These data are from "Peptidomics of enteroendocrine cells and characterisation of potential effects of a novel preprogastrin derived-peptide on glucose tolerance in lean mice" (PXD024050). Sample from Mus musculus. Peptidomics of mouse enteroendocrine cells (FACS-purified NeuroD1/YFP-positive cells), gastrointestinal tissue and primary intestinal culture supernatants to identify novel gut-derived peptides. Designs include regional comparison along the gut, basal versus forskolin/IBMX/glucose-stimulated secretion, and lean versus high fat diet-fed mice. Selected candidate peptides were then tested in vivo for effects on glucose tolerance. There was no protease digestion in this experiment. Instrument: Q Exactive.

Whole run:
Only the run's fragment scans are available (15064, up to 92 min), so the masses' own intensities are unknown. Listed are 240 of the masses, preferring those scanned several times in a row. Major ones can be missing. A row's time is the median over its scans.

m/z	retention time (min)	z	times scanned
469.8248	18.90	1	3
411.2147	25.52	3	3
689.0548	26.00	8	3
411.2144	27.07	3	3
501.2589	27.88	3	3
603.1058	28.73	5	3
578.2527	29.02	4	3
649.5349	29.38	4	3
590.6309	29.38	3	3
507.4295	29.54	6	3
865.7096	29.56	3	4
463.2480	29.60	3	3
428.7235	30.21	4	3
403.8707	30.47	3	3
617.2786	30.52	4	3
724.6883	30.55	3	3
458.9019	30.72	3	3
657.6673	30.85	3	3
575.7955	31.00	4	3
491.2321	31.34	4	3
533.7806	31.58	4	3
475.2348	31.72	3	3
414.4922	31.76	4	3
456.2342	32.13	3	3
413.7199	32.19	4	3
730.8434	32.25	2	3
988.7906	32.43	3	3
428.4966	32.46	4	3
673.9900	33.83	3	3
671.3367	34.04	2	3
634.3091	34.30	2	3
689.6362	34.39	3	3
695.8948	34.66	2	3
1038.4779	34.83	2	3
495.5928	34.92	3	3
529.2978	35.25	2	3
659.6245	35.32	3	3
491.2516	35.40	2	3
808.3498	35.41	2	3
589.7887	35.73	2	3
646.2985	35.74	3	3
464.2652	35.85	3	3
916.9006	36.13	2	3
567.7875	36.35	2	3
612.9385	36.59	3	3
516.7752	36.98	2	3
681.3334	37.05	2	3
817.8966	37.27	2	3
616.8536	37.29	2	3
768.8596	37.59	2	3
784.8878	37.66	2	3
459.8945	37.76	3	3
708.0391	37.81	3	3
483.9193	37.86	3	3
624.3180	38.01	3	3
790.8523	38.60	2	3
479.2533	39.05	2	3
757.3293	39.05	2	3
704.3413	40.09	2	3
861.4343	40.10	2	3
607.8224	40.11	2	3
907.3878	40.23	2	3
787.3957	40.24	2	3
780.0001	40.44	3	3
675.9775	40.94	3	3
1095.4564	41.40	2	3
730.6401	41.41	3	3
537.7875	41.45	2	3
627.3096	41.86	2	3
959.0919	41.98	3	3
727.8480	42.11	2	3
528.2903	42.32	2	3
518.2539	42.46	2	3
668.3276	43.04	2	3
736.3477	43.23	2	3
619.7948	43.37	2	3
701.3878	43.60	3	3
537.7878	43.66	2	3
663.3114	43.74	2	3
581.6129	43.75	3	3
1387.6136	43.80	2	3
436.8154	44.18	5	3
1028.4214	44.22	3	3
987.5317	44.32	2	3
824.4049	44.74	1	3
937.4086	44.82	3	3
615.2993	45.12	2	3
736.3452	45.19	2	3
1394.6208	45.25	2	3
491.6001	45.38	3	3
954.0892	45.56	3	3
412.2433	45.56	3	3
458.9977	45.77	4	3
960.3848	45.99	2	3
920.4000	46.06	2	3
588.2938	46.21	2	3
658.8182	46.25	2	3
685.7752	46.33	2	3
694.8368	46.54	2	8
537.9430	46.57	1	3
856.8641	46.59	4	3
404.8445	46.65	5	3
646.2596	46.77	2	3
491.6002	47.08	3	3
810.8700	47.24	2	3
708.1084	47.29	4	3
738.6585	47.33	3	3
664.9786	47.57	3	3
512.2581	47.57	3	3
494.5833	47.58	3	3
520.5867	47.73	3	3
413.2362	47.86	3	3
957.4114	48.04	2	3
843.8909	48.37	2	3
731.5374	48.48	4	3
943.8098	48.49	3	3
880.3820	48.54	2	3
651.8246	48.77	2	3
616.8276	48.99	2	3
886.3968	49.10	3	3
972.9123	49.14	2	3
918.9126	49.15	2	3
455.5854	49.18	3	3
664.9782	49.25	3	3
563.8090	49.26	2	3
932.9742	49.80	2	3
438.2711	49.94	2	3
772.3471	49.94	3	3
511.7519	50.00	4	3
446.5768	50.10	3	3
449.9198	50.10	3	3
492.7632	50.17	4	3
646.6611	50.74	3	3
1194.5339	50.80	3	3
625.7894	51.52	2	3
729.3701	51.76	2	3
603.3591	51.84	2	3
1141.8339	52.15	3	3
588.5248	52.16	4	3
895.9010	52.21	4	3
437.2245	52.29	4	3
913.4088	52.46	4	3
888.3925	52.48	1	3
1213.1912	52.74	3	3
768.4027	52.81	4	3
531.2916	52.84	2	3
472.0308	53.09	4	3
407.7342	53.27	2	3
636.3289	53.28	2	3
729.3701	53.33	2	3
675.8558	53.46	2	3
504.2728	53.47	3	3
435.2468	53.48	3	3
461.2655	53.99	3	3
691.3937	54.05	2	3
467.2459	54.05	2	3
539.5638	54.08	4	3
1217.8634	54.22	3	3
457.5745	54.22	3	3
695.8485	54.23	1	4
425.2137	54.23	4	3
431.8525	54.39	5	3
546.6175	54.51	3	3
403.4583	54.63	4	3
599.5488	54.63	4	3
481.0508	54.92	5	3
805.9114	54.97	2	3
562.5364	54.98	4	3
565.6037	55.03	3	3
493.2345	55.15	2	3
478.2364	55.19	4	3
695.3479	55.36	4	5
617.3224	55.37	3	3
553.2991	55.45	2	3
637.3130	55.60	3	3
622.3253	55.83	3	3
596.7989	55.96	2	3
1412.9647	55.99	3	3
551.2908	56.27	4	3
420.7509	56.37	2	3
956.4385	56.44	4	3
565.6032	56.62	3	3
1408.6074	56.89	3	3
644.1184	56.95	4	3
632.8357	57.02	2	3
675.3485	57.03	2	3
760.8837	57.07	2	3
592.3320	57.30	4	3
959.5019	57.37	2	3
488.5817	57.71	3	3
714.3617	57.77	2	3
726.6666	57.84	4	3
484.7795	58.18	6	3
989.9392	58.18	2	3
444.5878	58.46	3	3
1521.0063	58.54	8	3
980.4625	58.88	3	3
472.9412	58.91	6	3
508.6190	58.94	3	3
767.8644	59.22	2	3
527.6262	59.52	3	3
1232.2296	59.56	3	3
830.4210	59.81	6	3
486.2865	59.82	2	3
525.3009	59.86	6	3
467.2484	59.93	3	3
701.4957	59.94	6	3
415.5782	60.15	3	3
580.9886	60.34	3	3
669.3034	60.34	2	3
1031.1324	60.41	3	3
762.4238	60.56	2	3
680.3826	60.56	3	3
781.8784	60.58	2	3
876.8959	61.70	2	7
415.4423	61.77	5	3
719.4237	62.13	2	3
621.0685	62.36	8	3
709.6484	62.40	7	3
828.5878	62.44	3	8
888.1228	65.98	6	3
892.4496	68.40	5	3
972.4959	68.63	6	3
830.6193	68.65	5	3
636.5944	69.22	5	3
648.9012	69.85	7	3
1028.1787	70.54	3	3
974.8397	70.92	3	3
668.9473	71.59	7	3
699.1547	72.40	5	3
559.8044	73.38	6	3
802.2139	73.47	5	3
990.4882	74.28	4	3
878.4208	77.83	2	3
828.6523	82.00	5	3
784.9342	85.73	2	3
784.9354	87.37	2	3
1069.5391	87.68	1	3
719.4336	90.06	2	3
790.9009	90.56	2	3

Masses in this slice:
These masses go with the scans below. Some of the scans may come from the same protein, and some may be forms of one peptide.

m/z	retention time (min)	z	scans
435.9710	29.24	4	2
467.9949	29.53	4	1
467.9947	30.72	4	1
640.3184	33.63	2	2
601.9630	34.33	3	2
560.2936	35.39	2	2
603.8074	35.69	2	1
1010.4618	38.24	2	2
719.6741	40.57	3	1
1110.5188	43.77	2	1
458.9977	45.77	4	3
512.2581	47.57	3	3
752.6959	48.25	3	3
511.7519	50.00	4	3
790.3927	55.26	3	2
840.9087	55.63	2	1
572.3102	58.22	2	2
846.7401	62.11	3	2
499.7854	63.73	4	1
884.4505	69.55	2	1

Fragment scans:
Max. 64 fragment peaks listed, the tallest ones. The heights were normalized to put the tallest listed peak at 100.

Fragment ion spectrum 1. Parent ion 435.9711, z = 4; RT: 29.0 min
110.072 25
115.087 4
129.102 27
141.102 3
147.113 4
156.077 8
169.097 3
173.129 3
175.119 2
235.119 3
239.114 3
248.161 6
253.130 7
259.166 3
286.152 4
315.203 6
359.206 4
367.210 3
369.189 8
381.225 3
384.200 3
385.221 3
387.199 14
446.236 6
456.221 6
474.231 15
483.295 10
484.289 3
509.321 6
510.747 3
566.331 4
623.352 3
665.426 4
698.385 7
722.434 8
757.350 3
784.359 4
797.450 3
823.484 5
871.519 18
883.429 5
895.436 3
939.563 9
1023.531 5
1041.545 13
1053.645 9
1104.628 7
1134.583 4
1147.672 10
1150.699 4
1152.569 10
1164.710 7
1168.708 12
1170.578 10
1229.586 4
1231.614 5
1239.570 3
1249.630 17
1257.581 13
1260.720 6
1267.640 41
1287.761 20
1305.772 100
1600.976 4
Identified fragments:
147.113  y1
248.161  y2
385.221  y3
484.289  y4
253.130  y7(3+)
1041.545  y9
1170.578  y10
1267.640  y11
286.152  b2
387.199  b3
474.231  b4
1257.581  b11
129.102  y1-18
367.210  y3-18
1023.531  y9-18
1152.569  y10-18
1249.630  y11-18
369.189  b3-18
456.221  b4-18
1239.570  b11-18
359.206  a3
446.236  a4
1229.586  a11
110.072  Imm-H
Best hit: RETSPEQRGSEVHTK (firm, 99%)

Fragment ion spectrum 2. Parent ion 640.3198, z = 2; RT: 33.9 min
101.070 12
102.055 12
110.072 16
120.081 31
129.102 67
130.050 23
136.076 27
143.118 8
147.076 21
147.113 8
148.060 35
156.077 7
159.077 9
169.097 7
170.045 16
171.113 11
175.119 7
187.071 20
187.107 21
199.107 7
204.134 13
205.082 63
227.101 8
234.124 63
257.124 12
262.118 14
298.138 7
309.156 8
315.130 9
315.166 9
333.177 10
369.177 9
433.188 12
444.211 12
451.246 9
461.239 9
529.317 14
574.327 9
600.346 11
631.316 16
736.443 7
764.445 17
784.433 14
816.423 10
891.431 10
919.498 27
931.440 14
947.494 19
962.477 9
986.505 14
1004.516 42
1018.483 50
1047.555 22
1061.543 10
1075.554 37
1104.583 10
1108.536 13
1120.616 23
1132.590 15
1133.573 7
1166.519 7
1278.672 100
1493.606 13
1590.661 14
Identified fragments:
148.060  y1
205.082  y2
171.113  b2
600.346  b6
784.433  b8
947.494  b9
1004.516  b10
1075.554  b11
130.050  y1-18
187.071  y2-18
315.130  y4-18
986.505  b10-18
143.118  a2
919.498  a9
1047.555  a11
631.316  precursor-18(2+)
102.055  Imm-E
136.076  Imm-Y
Best hit: LGTTRAPSYGAGE (firm, 99%)

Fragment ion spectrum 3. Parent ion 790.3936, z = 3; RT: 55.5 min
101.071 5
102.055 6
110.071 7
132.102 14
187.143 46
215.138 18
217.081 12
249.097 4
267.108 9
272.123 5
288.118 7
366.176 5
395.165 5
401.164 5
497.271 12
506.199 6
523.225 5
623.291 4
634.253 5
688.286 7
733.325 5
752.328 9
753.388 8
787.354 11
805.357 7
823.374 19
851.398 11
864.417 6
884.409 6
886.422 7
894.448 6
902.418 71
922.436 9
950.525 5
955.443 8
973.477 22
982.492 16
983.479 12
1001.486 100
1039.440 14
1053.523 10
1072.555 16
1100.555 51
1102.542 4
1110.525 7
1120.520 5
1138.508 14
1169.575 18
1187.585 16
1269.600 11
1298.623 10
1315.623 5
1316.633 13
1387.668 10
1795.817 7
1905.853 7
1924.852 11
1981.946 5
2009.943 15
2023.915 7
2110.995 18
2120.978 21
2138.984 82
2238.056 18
Identified fragments:
132.102  y1
497.271  y4
753.388  y6
982.492  y8
1053.523  y9
1269.600  y11
215.138  b2
902.418  b8
1001.486  b9
1100.555  b10
1187.585  b11
1316.633  b12
1387.668  b13
2009.943  b18
2138.984  b19
2238.056  b20
864.417  y7-17
884.409  b8-18
983.479  b9-18
1169.575  b11-18
1298.623  b12-18
2120.978  b19-18
1110.525  b20-18(2+)
187.143  a2
1072.555  a10
1981.946  a18
2110.995  a19
217.081  internal SE
249.097  internal HE-18
267.108  internal HE
288.118  internal SEA
366.176  internal HEV
395.165  internal QHE
401.164  internal DGEV
523.225  internal QQHE
101.071  Imm-Q
102.055  Imm-E
110.071  Imm-H
Best hit: TIETRDGEVVSEATQQQHEVL (firm, 99%)

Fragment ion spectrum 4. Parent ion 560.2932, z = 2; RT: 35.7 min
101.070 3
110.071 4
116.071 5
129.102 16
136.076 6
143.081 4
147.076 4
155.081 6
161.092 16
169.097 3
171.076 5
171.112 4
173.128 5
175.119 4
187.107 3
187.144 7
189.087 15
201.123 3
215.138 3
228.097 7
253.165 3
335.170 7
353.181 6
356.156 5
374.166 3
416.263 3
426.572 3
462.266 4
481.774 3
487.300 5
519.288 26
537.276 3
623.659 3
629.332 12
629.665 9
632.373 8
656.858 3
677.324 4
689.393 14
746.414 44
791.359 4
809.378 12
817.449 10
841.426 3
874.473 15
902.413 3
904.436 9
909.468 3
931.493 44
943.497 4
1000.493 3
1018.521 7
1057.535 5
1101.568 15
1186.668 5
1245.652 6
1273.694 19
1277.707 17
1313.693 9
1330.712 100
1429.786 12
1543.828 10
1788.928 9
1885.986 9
Identified fragments:
462.266  y4
519.288  y5
632.373  y6
689.393  y7
746.414  y8
817.449  y9
874.473  y10
931.493  y11
1018.521  y12
189.087  b2
374.166  b5
171.076  b2-18
228.097  b3-18
356.156  b5-18
161.092  a2
Best hit: TSGGAGGLGSLRS (firm, 99%)

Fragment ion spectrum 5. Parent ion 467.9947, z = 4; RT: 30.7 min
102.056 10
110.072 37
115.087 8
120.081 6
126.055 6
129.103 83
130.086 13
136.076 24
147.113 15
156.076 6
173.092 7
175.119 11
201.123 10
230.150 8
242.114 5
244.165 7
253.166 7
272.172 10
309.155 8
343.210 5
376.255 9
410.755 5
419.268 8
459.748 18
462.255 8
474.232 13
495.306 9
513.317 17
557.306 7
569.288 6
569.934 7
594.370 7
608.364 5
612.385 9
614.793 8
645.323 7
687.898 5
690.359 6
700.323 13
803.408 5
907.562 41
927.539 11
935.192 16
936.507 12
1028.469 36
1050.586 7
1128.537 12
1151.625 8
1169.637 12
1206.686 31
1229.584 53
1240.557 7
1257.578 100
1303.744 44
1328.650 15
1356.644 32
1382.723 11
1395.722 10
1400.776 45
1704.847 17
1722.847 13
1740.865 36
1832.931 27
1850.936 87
Relative to scan 1, this peptide measures about 128.09 Da heavier. The peaks in common include scan 1's b4, b11 and y1. Moved by the same mass: that scan's y2 to 376.255 (y3 here), y3 to 513.317 (y4 here), y4 to 612.385 (y5 here), y9 to 1169.637 (y10 here), y11 to 1395.722 (y12 here).
Identified fragments:
147.113  y1
376.255  y3
513.317  y4
612.385  y5
1169.637  y10
1395.722  y12
474.232  b4
700.323  b6
1128.537  b10
1257.578  b11
1356.644  b12
1722.847  b15
129.103  y1-18
130.086  y1-17
495.306  y4-18
594.370  y5-18
1151.625  y10-18
1240.557  b11-17
1704.847  b15-18
1229.584  a11
1328.650  a12
102.056  Imm-E
110.072  Imm-H
Best hit: RETSPEQRGSEVHTKK (good, 90%)

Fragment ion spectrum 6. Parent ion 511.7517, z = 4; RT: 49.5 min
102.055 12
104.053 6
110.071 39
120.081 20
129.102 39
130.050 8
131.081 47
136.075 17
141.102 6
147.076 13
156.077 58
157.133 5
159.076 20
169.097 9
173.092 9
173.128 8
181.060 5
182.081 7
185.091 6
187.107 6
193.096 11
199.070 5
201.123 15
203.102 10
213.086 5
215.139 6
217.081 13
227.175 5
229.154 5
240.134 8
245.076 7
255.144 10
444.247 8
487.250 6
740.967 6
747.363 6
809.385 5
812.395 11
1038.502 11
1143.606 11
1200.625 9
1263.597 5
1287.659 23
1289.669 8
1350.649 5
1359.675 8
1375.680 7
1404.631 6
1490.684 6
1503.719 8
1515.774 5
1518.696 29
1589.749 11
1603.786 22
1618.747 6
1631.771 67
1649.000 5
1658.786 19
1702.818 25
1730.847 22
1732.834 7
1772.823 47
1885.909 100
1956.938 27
Identified fragments:
156.077  y1
255.144  y2
812.395  y7
1038.502  y9
1658.786  y14
1772.823  y15
1885.909  y16
1956.938  y17
159.076  b2
747.363  y13-18(2+)
131.081  a2
185.091  internal SP
199.070  internal SE-18
217.081  internal SE
102.055  Imm-E
110.071  Imm-H
120.081  Imm-F
Best hit: SALNFRETSPEQRGSEVH (good, 90%)

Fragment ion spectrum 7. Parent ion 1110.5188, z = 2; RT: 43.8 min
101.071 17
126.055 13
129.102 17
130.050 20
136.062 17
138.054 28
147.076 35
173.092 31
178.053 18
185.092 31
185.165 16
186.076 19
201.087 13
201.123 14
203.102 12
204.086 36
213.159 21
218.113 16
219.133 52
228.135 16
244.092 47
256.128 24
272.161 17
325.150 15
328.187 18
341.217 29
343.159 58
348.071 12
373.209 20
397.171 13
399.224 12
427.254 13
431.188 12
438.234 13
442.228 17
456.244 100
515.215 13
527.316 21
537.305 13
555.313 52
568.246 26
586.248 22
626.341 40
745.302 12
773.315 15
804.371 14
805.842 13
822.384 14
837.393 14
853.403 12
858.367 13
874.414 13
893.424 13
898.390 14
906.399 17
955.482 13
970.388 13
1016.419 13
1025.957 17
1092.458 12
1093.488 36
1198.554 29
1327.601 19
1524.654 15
Identified fragments:
219.133  y2
822.384  y9
893.424  y10
213.159  b2
341.217  b3
456.244  b4
555.313  b5
626.341  b6
955.482  b9
1198.554  b11
1327.601  b12
201.123  y2-18
272.161  y3-18
373.209  y4-18
804.371  y9-18
438.234  b4-18
537.305  b5-18
185.165  a2
527.316  a5
244.092  internal AGD
343.159  internal VQD
442.228  internal VQDV
101.071  Imm-Q
Best hit: LVQDVANNTNEEAGDGTTTATV (good, 90%)

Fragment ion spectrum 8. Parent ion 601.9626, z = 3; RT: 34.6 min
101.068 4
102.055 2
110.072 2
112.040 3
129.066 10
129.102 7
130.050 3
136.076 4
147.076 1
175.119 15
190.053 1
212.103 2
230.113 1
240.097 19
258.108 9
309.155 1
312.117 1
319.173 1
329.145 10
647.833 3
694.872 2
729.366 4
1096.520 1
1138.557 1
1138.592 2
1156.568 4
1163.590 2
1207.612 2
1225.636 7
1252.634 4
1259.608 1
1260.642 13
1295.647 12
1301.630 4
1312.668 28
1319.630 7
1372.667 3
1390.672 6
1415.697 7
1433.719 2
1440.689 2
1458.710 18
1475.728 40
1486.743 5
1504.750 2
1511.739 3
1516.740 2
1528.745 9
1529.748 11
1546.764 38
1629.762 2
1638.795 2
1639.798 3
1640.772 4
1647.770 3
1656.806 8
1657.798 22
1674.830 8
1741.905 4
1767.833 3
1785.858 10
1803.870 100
Identified fragments:
175.119  y1
1225.636  y10
1312.668  y11
1475.728  y12
1546.764  y13
1674.830  y14
130.050  b1
258.108  b2
329.145  b3
1629.762  b14
1295.647  y11-17
647.833  y11-18(2+)
1458.710  y12-17
729.366  y12-18(2+)
1529.748  y13-17
1656.806  y14-18
1657.798  y14-17
240.097  b2-18
312.117  b3-17
102.055  a1
230.113  a2
1803.870  precursor
136.076  Imm-Y
Best hit: (+42.01)-SQAYSSSQRVSSYRR (firm, 99%)

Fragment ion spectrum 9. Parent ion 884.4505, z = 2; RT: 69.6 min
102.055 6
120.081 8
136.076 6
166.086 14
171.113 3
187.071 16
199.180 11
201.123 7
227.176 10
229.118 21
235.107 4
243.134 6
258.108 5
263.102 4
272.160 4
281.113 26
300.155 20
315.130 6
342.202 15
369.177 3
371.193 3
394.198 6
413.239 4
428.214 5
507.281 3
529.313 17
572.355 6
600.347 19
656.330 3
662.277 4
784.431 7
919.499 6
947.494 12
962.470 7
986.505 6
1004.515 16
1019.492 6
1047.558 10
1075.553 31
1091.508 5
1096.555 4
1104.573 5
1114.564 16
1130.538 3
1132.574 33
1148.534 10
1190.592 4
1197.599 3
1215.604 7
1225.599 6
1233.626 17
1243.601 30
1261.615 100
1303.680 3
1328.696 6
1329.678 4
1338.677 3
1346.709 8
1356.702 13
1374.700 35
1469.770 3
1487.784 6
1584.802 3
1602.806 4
Relative to scan 2, this peptide measures about 488.26 Da heavier. Shared peaks include that scan's b2, b6, b8, b9, b10 and b11.
Identified fragments:
166.086  y1
281.113  y2
394.198  y3
507.281  y4
171.113  b2
272.160  b3
529.313  b5
600.347  b6
784.431  b8
947.494  b9
1004.515  b10
1075.553  b11
1132.574  b12
1261.615  b13
1374.700  b14
1487.784  b15
1602.806  b16
263.102  y2-18
986.505  b10-18
1114.564  b12-18
1243.601  b13-18
1356.702  b14-18
1469.770  b15-18
1584.802  b16-18
572.355  a6
919.499  a9
1047.558  a11
1104.573  a12
1233.626  a13
1346.709  a14
187.071  internal GE
199.180  internal LL-28
201.123  internal LD-28
227.176  internal LL
229.118  internal LD
243.134  internal EL
258.108  internal AGE
300.155  internal GEL
315.130  internal GAGE
342.202  internal LLD
371.193  internal AGEL
413.239  internal GELL
102.055  Imm-E
120.081  Imm-F
136.076  Imm-Y
Best hit: LGTTRAPSYGAGELLDF (firm, 99%)

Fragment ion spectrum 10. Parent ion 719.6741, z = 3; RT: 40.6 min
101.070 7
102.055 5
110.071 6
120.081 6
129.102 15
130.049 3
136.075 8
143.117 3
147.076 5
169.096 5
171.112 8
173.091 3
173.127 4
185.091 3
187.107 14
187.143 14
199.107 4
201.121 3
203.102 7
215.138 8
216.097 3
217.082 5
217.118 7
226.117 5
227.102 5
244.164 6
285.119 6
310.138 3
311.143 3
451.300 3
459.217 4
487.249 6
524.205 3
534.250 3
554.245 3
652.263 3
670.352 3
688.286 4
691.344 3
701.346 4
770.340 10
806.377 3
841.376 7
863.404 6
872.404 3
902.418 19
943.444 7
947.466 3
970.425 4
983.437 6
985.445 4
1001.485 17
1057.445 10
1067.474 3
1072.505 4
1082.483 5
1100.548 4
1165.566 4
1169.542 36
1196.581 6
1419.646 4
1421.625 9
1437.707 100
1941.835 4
Compared with scan 3, this peptide measures about 212.16 Da lighter. Recurring here: that scan's b2, b8, b9 and b10. Shifted by that mass: scan 3's y4 to 285.119 (y2 here), y8 to 770.340 (y6 here), y9 to 841.376 (y7 here), y11 to 1057.445 (y9 here).
Identified fragments:
285.119  y2
770.340  y6
841.376  y7
970.425  y8
1057.445  y9
215.138  b2
902.418  b8
1001.485  b9
1100.548  b10
130.049  y1-18
524.205  y4-17
652.263  y5-17
187.143  a2
101.070  Imm-Q
102.055  Imm-E
110.071  Imm-H
Best hit: TIETRDGEVVSEATQQQHE (good, 90%)

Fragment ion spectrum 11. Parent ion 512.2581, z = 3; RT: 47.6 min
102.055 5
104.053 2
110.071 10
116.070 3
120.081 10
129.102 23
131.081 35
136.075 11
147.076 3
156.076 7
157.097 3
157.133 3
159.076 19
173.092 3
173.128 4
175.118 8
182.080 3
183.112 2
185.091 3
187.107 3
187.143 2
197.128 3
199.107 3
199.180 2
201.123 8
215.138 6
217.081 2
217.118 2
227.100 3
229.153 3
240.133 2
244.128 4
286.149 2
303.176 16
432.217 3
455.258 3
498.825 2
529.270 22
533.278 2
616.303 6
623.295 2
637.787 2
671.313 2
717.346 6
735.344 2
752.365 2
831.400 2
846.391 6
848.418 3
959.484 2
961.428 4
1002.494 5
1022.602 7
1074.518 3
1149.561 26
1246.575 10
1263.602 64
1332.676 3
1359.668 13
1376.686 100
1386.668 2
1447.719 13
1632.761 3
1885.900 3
Against scan 6, this peptide measures about 509.23 Da lighter. Recurring here: scan 6's b2. Moved by the same mass: that scan's y7 to 303.176 (y2 here), y9 to 529.270 (y4 here), y14 to 1149.561 (y9 here), y15 to 1263.602 (y10 here), y16 to 1376.686 (y11 here).
Identified fragments:
175.118  y1
303.176  y2
432.217  y3
529.270  y4
616.303  y5
717.346  y6
846.391  y7
1002.494  y8
1149.561  y9
1263.602  y10
1376.686  y11
1447.719  y12
159.076  b2
286.149  y2-17
1246.575  y10-17
623.295  y10-18(2+)
1359.668  y11-17
131.081  a2
157.097  internal SP-28
185.091  internal SP
199.107  internal PE-28
227.100  internal PE
102.055  Imm-E
120.081  Imm-F
Best hit: SALNFRETSPEQR (firm, 99%)

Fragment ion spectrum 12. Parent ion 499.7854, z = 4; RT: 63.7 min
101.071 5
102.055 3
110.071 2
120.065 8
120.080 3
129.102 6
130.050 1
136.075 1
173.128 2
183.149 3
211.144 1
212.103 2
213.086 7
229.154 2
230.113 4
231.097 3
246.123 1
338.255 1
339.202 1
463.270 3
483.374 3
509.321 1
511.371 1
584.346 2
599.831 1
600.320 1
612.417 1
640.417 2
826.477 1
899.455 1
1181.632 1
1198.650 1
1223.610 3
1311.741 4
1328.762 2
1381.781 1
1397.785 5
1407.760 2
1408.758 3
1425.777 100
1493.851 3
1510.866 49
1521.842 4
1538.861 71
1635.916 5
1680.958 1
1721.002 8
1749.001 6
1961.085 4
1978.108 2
Identified fragments:
120.065  y1
511.371  b4
640.417  b5
826.477  b7
1198.650  b10
599.831  b10(2+)
1311.741  b11
1425.777  b12
1538.861  b13
1635.916  b14
1749.001  b15
102.055  y1-18
230.113  y2-18
231.097  y2-17
1181.632  b10-17
1407.760  b12-18
1408.758  b12-17
1521.842  b13-17
483.374  a4
612.417  a5
1397.785  a12
1510.866  a13
1721.002  a15
183.149  internal LP-28
211.144  internal LP
339.202  internal PIQ
101.071  Imm-Q
Best hit: RKLLEGEESRINLPIQT (firm, 99%)

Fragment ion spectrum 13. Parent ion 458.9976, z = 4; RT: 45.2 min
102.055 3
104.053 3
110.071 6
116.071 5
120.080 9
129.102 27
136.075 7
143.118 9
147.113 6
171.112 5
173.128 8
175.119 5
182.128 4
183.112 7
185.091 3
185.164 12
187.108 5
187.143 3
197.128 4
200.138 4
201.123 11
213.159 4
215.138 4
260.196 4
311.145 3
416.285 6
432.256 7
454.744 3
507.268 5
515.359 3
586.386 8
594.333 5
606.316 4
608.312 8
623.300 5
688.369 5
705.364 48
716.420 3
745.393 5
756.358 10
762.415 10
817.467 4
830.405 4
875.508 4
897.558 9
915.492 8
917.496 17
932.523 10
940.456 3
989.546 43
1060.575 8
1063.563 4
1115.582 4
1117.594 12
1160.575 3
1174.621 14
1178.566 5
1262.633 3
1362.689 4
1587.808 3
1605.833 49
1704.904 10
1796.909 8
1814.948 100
Identified fragments:
175.119  y1
762.415  y7
875.508  y8
932.523  y9
989.546  y10
1060.575  y11
1117.594  y12
1174.621  y13
1362.689  y15
1605.833  y17
1704.904  y18
608.312  b14(2+)
688.369  y6-17
745.393  y7-17
915.492  y9-17
1587.808  y17-18
756.358  b8-17
940.456  b11-18
200.138  a2
454.744  precursor-17(4+)
Best hit: QVSRTSGGAGGLGSLRSSR (firm, 99%)

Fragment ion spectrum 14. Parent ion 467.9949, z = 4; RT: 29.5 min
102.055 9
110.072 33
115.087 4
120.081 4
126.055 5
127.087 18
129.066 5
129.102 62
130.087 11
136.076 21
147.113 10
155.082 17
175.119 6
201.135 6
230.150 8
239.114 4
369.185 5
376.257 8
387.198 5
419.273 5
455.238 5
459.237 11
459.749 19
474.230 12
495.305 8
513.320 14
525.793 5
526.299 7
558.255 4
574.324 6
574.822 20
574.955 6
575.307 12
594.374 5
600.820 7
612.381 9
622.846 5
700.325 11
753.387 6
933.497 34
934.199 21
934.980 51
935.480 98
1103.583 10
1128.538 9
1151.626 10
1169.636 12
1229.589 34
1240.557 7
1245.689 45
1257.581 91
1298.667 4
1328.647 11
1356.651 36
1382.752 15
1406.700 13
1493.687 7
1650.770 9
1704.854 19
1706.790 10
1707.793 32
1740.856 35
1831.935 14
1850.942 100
The same precursor as scan 5. Recurring here: that scan's b6, b10, b11, b12, y1, y3, y5 and y10.
Identified fragments:
147.113  y1
376.257  y3
612.381  y5
1169.636  y10
387.198  b3
474.230  b4
700.325  b6
1128.538  b10
1257.581  b11
1356.651  b12
574.955  b15(3+)
129.102  y1-18
130.087  y1-17
495.305  y4-18
594.374  y5-18
1151.626  y10-18
369.185  b3-18
1240.557  b11-17
1704.854  b15-18
1229.589  a11
1328.647  a12
934.980  precursor(2+)
102.055  Imm-E
110.072  Imm-H
935.480  precursor(2+)+i
Best hit: RETSPEQRGSEVHTKK (firm, 99%)

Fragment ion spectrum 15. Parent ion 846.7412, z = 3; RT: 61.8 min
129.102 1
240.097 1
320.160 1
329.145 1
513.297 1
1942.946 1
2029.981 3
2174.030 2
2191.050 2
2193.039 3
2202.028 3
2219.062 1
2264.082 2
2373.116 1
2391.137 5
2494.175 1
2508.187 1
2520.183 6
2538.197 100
Identified fragments:
320.160  y3
329.145  b3
2219.062  b20
2373.116  b22
1942.946  y18-17
2029.981  y19-17
2193.039  y20-17
2264.082  y21-17
2391.137  y22-18
240.097  b2-18
2202.028  b20-17
2191.050  a20
2538.197  precursor
Best hit: (+42.01)-SQAYSSSQRVSSYRRTFGGAPGF (tentative, 60%); alternatively none of these (tentative, 40%)

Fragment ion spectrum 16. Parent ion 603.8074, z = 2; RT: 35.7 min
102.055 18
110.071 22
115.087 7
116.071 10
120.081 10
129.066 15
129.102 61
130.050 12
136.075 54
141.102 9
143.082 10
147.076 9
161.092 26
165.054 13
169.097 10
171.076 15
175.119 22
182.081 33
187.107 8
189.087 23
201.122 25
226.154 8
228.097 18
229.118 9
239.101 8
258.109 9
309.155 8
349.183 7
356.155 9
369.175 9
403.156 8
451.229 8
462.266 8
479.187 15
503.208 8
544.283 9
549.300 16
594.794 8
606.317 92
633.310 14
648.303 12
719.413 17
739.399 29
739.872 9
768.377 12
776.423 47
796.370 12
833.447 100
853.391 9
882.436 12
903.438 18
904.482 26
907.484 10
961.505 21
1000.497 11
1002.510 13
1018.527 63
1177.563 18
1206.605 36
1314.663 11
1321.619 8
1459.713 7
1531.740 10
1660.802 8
Compared with scan 4, this peptide measures about 87.03 Da heavier. Recurring here: that scan's b2. Shifted by that mass: that scan's y4 to 549.300 (y5 here), y5 to 606.317 (y6 here), y7 to 776.423 (y8 here), y8 to 833.447 (y9 here), y9 to 904.482 (y10 here).
Identified fragments:
349.183  y3
462.266  y4
549.300  y5
606.317  y6
776.423  y8
833.447  y9
904.482  y10
961.505  y11
1018.527  y12
189.087  b2
544.283  y13-18(2+)
171.076  b2-18
228.097  b3-18
356.155  b5-18
161.092  a2
1206.605  precursor
129.066  internal GA
201.122  internal SL
Best hit: TSGGAGGLGSLRSS (firm, 99%)

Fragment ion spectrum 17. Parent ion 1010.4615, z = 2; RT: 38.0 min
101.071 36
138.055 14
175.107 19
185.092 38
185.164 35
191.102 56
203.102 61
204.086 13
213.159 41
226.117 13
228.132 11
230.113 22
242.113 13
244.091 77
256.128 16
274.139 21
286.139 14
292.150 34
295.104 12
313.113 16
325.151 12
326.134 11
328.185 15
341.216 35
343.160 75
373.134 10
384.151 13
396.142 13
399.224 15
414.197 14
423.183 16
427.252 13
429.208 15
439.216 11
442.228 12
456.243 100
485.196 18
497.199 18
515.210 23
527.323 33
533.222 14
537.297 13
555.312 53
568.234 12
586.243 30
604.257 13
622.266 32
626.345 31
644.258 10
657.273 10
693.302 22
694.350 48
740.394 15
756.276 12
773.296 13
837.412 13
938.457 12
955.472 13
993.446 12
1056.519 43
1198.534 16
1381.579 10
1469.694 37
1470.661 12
Against scan 7, the neutral mass is about 200.11 Da lighter. Shared peaks include scan 7's b2, b3, b4, b5, b6 and b9. Moved by the same mass: scan 7's y9 to 622.266 (y7 here), y10 to 693.302 (y8 here).
Identified fragments:
191.102  y2
292.150  y3
622.266  y7
693.302  y8
213.159  b2
341.216  b3
456.243  b4
555.312  b5
626.345  b6
740.394  b7
955.472  b9
274.139  y3-18
604.257  y7-18
439.216  b4-17
537.297  b5-18
837.412  b8-17
938.457  b9-17
185.164  a2
244.091  internal AGD
286.139  internal DVA
343.160  internal VQD
373.134  internal NEE
414.197  internal QDVA
442.228  internal VQDV
101.071  Imm-Q
Best hit: LVQDVANNTNEEAGDGTTTA (firm, 99%)

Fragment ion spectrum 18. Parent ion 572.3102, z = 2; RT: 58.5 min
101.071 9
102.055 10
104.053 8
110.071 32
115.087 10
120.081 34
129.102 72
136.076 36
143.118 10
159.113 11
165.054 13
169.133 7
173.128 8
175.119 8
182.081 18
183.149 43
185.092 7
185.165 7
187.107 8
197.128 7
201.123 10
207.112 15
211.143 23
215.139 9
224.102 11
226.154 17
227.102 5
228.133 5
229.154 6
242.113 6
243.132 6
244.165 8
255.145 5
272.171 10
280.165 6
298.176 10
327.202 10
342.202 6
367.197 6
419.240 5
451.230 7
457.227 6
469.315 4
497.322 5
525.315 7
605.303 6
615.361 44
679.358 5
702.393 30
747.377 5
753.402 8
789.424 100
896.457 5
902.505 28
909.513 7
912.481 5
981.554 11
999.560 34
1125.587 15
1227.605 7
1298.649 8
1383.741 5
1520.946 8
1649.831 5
Identified fragments:
175.119  y1
272.171  y2
419.240  y3
615.361  y5
702.393  y6
789.424  y7
902.505  y8
999.560  y9
242.113  b3
255.145  y2-17
981.554  y9-18
224.102  b3-18
280.165  internal SPL-18
298.176  internal SPL
120.081  Imm-F
Best hit: GSPLSSPVFPR (firm, 99%)

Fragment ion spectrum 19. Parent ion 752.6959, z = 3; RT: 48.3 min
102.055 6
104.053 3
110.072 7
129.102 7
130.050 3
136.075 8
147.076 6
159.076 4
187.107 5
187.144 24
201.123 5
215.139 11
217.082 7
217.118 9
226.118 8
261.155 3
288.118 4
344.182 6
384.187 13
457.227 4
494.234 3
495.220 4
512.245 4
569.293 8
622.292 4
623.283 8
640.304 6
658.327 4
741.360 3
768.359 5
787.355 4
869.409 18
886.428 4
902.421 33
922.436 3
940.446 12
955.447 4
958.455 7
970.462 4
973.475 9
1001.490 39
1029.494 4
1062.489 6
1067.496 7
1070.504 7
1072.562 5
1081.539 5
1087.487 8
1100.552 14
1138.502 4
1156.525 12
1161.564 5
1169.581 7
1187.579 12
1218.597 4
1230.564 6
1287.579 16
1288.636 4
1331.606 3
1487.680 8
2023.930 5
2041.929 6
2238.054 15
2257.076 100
Compared with scan 10, this peptide measures about 99.07 Da heavier. Recurring here: scan 10's b2, b8, b9 and b10. Shifted by that mass: that scan's y2 to 384.187 (y3 here), y6 to 869.409 (y7 here), y7 to 940.446 (y8 here), y9 to 1156.525 (y10 here).
Identified fragments:
384.187  y3
512.245  y4
640.304  y5
768.359  y6
869.409  y7
940.446  y8
1156.525  y10
2041.929  y18
215.139  b2
344.182  b3
902.421  b8
1001.490  b9
1100.552  b10
1187.579  b11
494.234  y4-18
495.220  y4-17
622.292  y5-18
623.283  y5-17
922.436  y8-18
1138.502  y10-18
2023.930  y18-18
1169.581  b11-18
187.144  a2
1072.562  a10
187.107  internal VS
217.082  internal SE
288.118  internal SEA
102.055  Imm-E
110.072  Imm-H
Best hit: TIETRDGEVVSEATQQQHEV (firm, 99%)

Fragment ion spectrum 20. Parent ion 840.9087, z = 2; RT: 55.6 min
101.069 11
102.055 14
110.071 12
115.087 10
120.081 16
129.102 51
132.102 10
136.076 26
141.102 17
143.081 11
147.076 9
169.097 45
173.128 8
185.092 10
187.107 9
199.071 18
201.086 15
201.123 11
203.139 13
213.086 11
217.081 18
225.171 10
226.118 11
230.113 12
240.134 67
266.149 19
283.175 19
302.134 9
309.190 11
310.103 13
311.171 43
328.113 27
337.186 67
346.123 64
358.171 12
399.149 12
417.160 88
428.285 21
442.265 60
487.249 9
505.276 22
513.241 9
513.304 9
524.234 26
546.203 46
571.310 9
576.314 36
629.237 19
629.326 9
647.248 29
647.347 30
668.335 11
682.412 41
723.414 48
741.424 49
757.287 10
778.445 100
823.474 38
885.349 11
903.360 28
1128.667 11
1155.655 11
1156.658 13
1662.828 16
Identified fragments:
132.102  y1
203.139  y2
442.265  y5
513.304  y6
778.445  y9
217.081  b2
346.123  b3
417.160  b4
546.203  b5
647.248  b6
903.360  b8
199.071  b2-18
328.113  b3-18
399.149  b4-18
629.237  b6-18
885.349  b8-18
102.055  a1
240.134  internal PAA
266.149  internal PPA
302.134  internal AET
311.171  internal AAPA
337.186  internal PPAA
358.171  internal TQQ
505.276  internal PPAAPA
101.069  Imm-Q
Best hit: (+42.01)-SSEAETQQPPAAPAAAL (firm, 99%)

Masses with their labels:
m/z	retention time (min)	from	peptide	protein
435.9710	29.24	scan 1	RETSPEQRGSEVHTK	Des
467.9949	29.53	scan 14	RETSPEQRGSEVHTKK	Des
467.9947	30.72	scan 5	RETSPEQRGSEVHTKK	Des
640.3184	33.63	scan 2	LGTTRAPSYGAGE	Des
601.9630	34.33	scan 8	(+42.01)-SQAYSSSQRVSSYRR	Des
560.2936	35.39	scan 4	TSGGAGGLGSLRS	Des
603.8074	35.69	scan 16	TSGGAGGLGSLRSS	Des
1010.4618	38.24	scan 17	LVQDVANNTNEEAGDGTTTA	Hspd1
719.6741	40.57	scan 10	TIETRDGEVVSEATQQQHE	Des
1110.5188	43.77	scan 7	LVQDVANNTNEEAGDGTTTATV	Hspd1
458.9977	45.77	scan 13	QVSRTSGGAGGLGSLRSSR	Des
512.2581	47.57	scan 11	SALNFRETSPEQR	Des
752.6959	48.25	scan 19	TIETRDGEVVSEATQQQHEV	Des
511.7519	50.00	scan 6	SALNFRETSPEQRGSEVH	Des
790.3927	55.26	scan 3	TIETRDGEVVSEATQQQHEVL	Des
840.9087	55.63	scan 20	(+42.01)-SSEAETQQPPAAPAAAL	Ybx1
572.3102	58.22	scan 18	GSPLSSPVFPR	Des
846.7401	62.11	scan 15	(+42.01)-SQAYSSSQRVSSYRRTFGGAPGF (uncertain)	Des, if the peptide is right
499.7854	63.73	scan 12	RKLLEGEESRINLPIQT	Des
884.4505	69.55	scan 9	LGTTRAPSYGAGELLDF	Des

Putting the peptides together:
- Scans 1, 2, 3, 4, 5, 6, 8, 9, 10, 11, 12, 13, 14, 16, 18 and 19: 15 peptides of Desmin (Des, P31001). These scans cover residues 2-16, 27-37, 55-90, 405-421, 423-443 and 449-469 of its 469 residues. Scan 15 may belong here too.
- Scans 7 and 17: 2 peptides of 60 kDa heat shock protein, mitochondrial (Hspd1, P63038). These scans cover residues 97-118 of its 573 residues.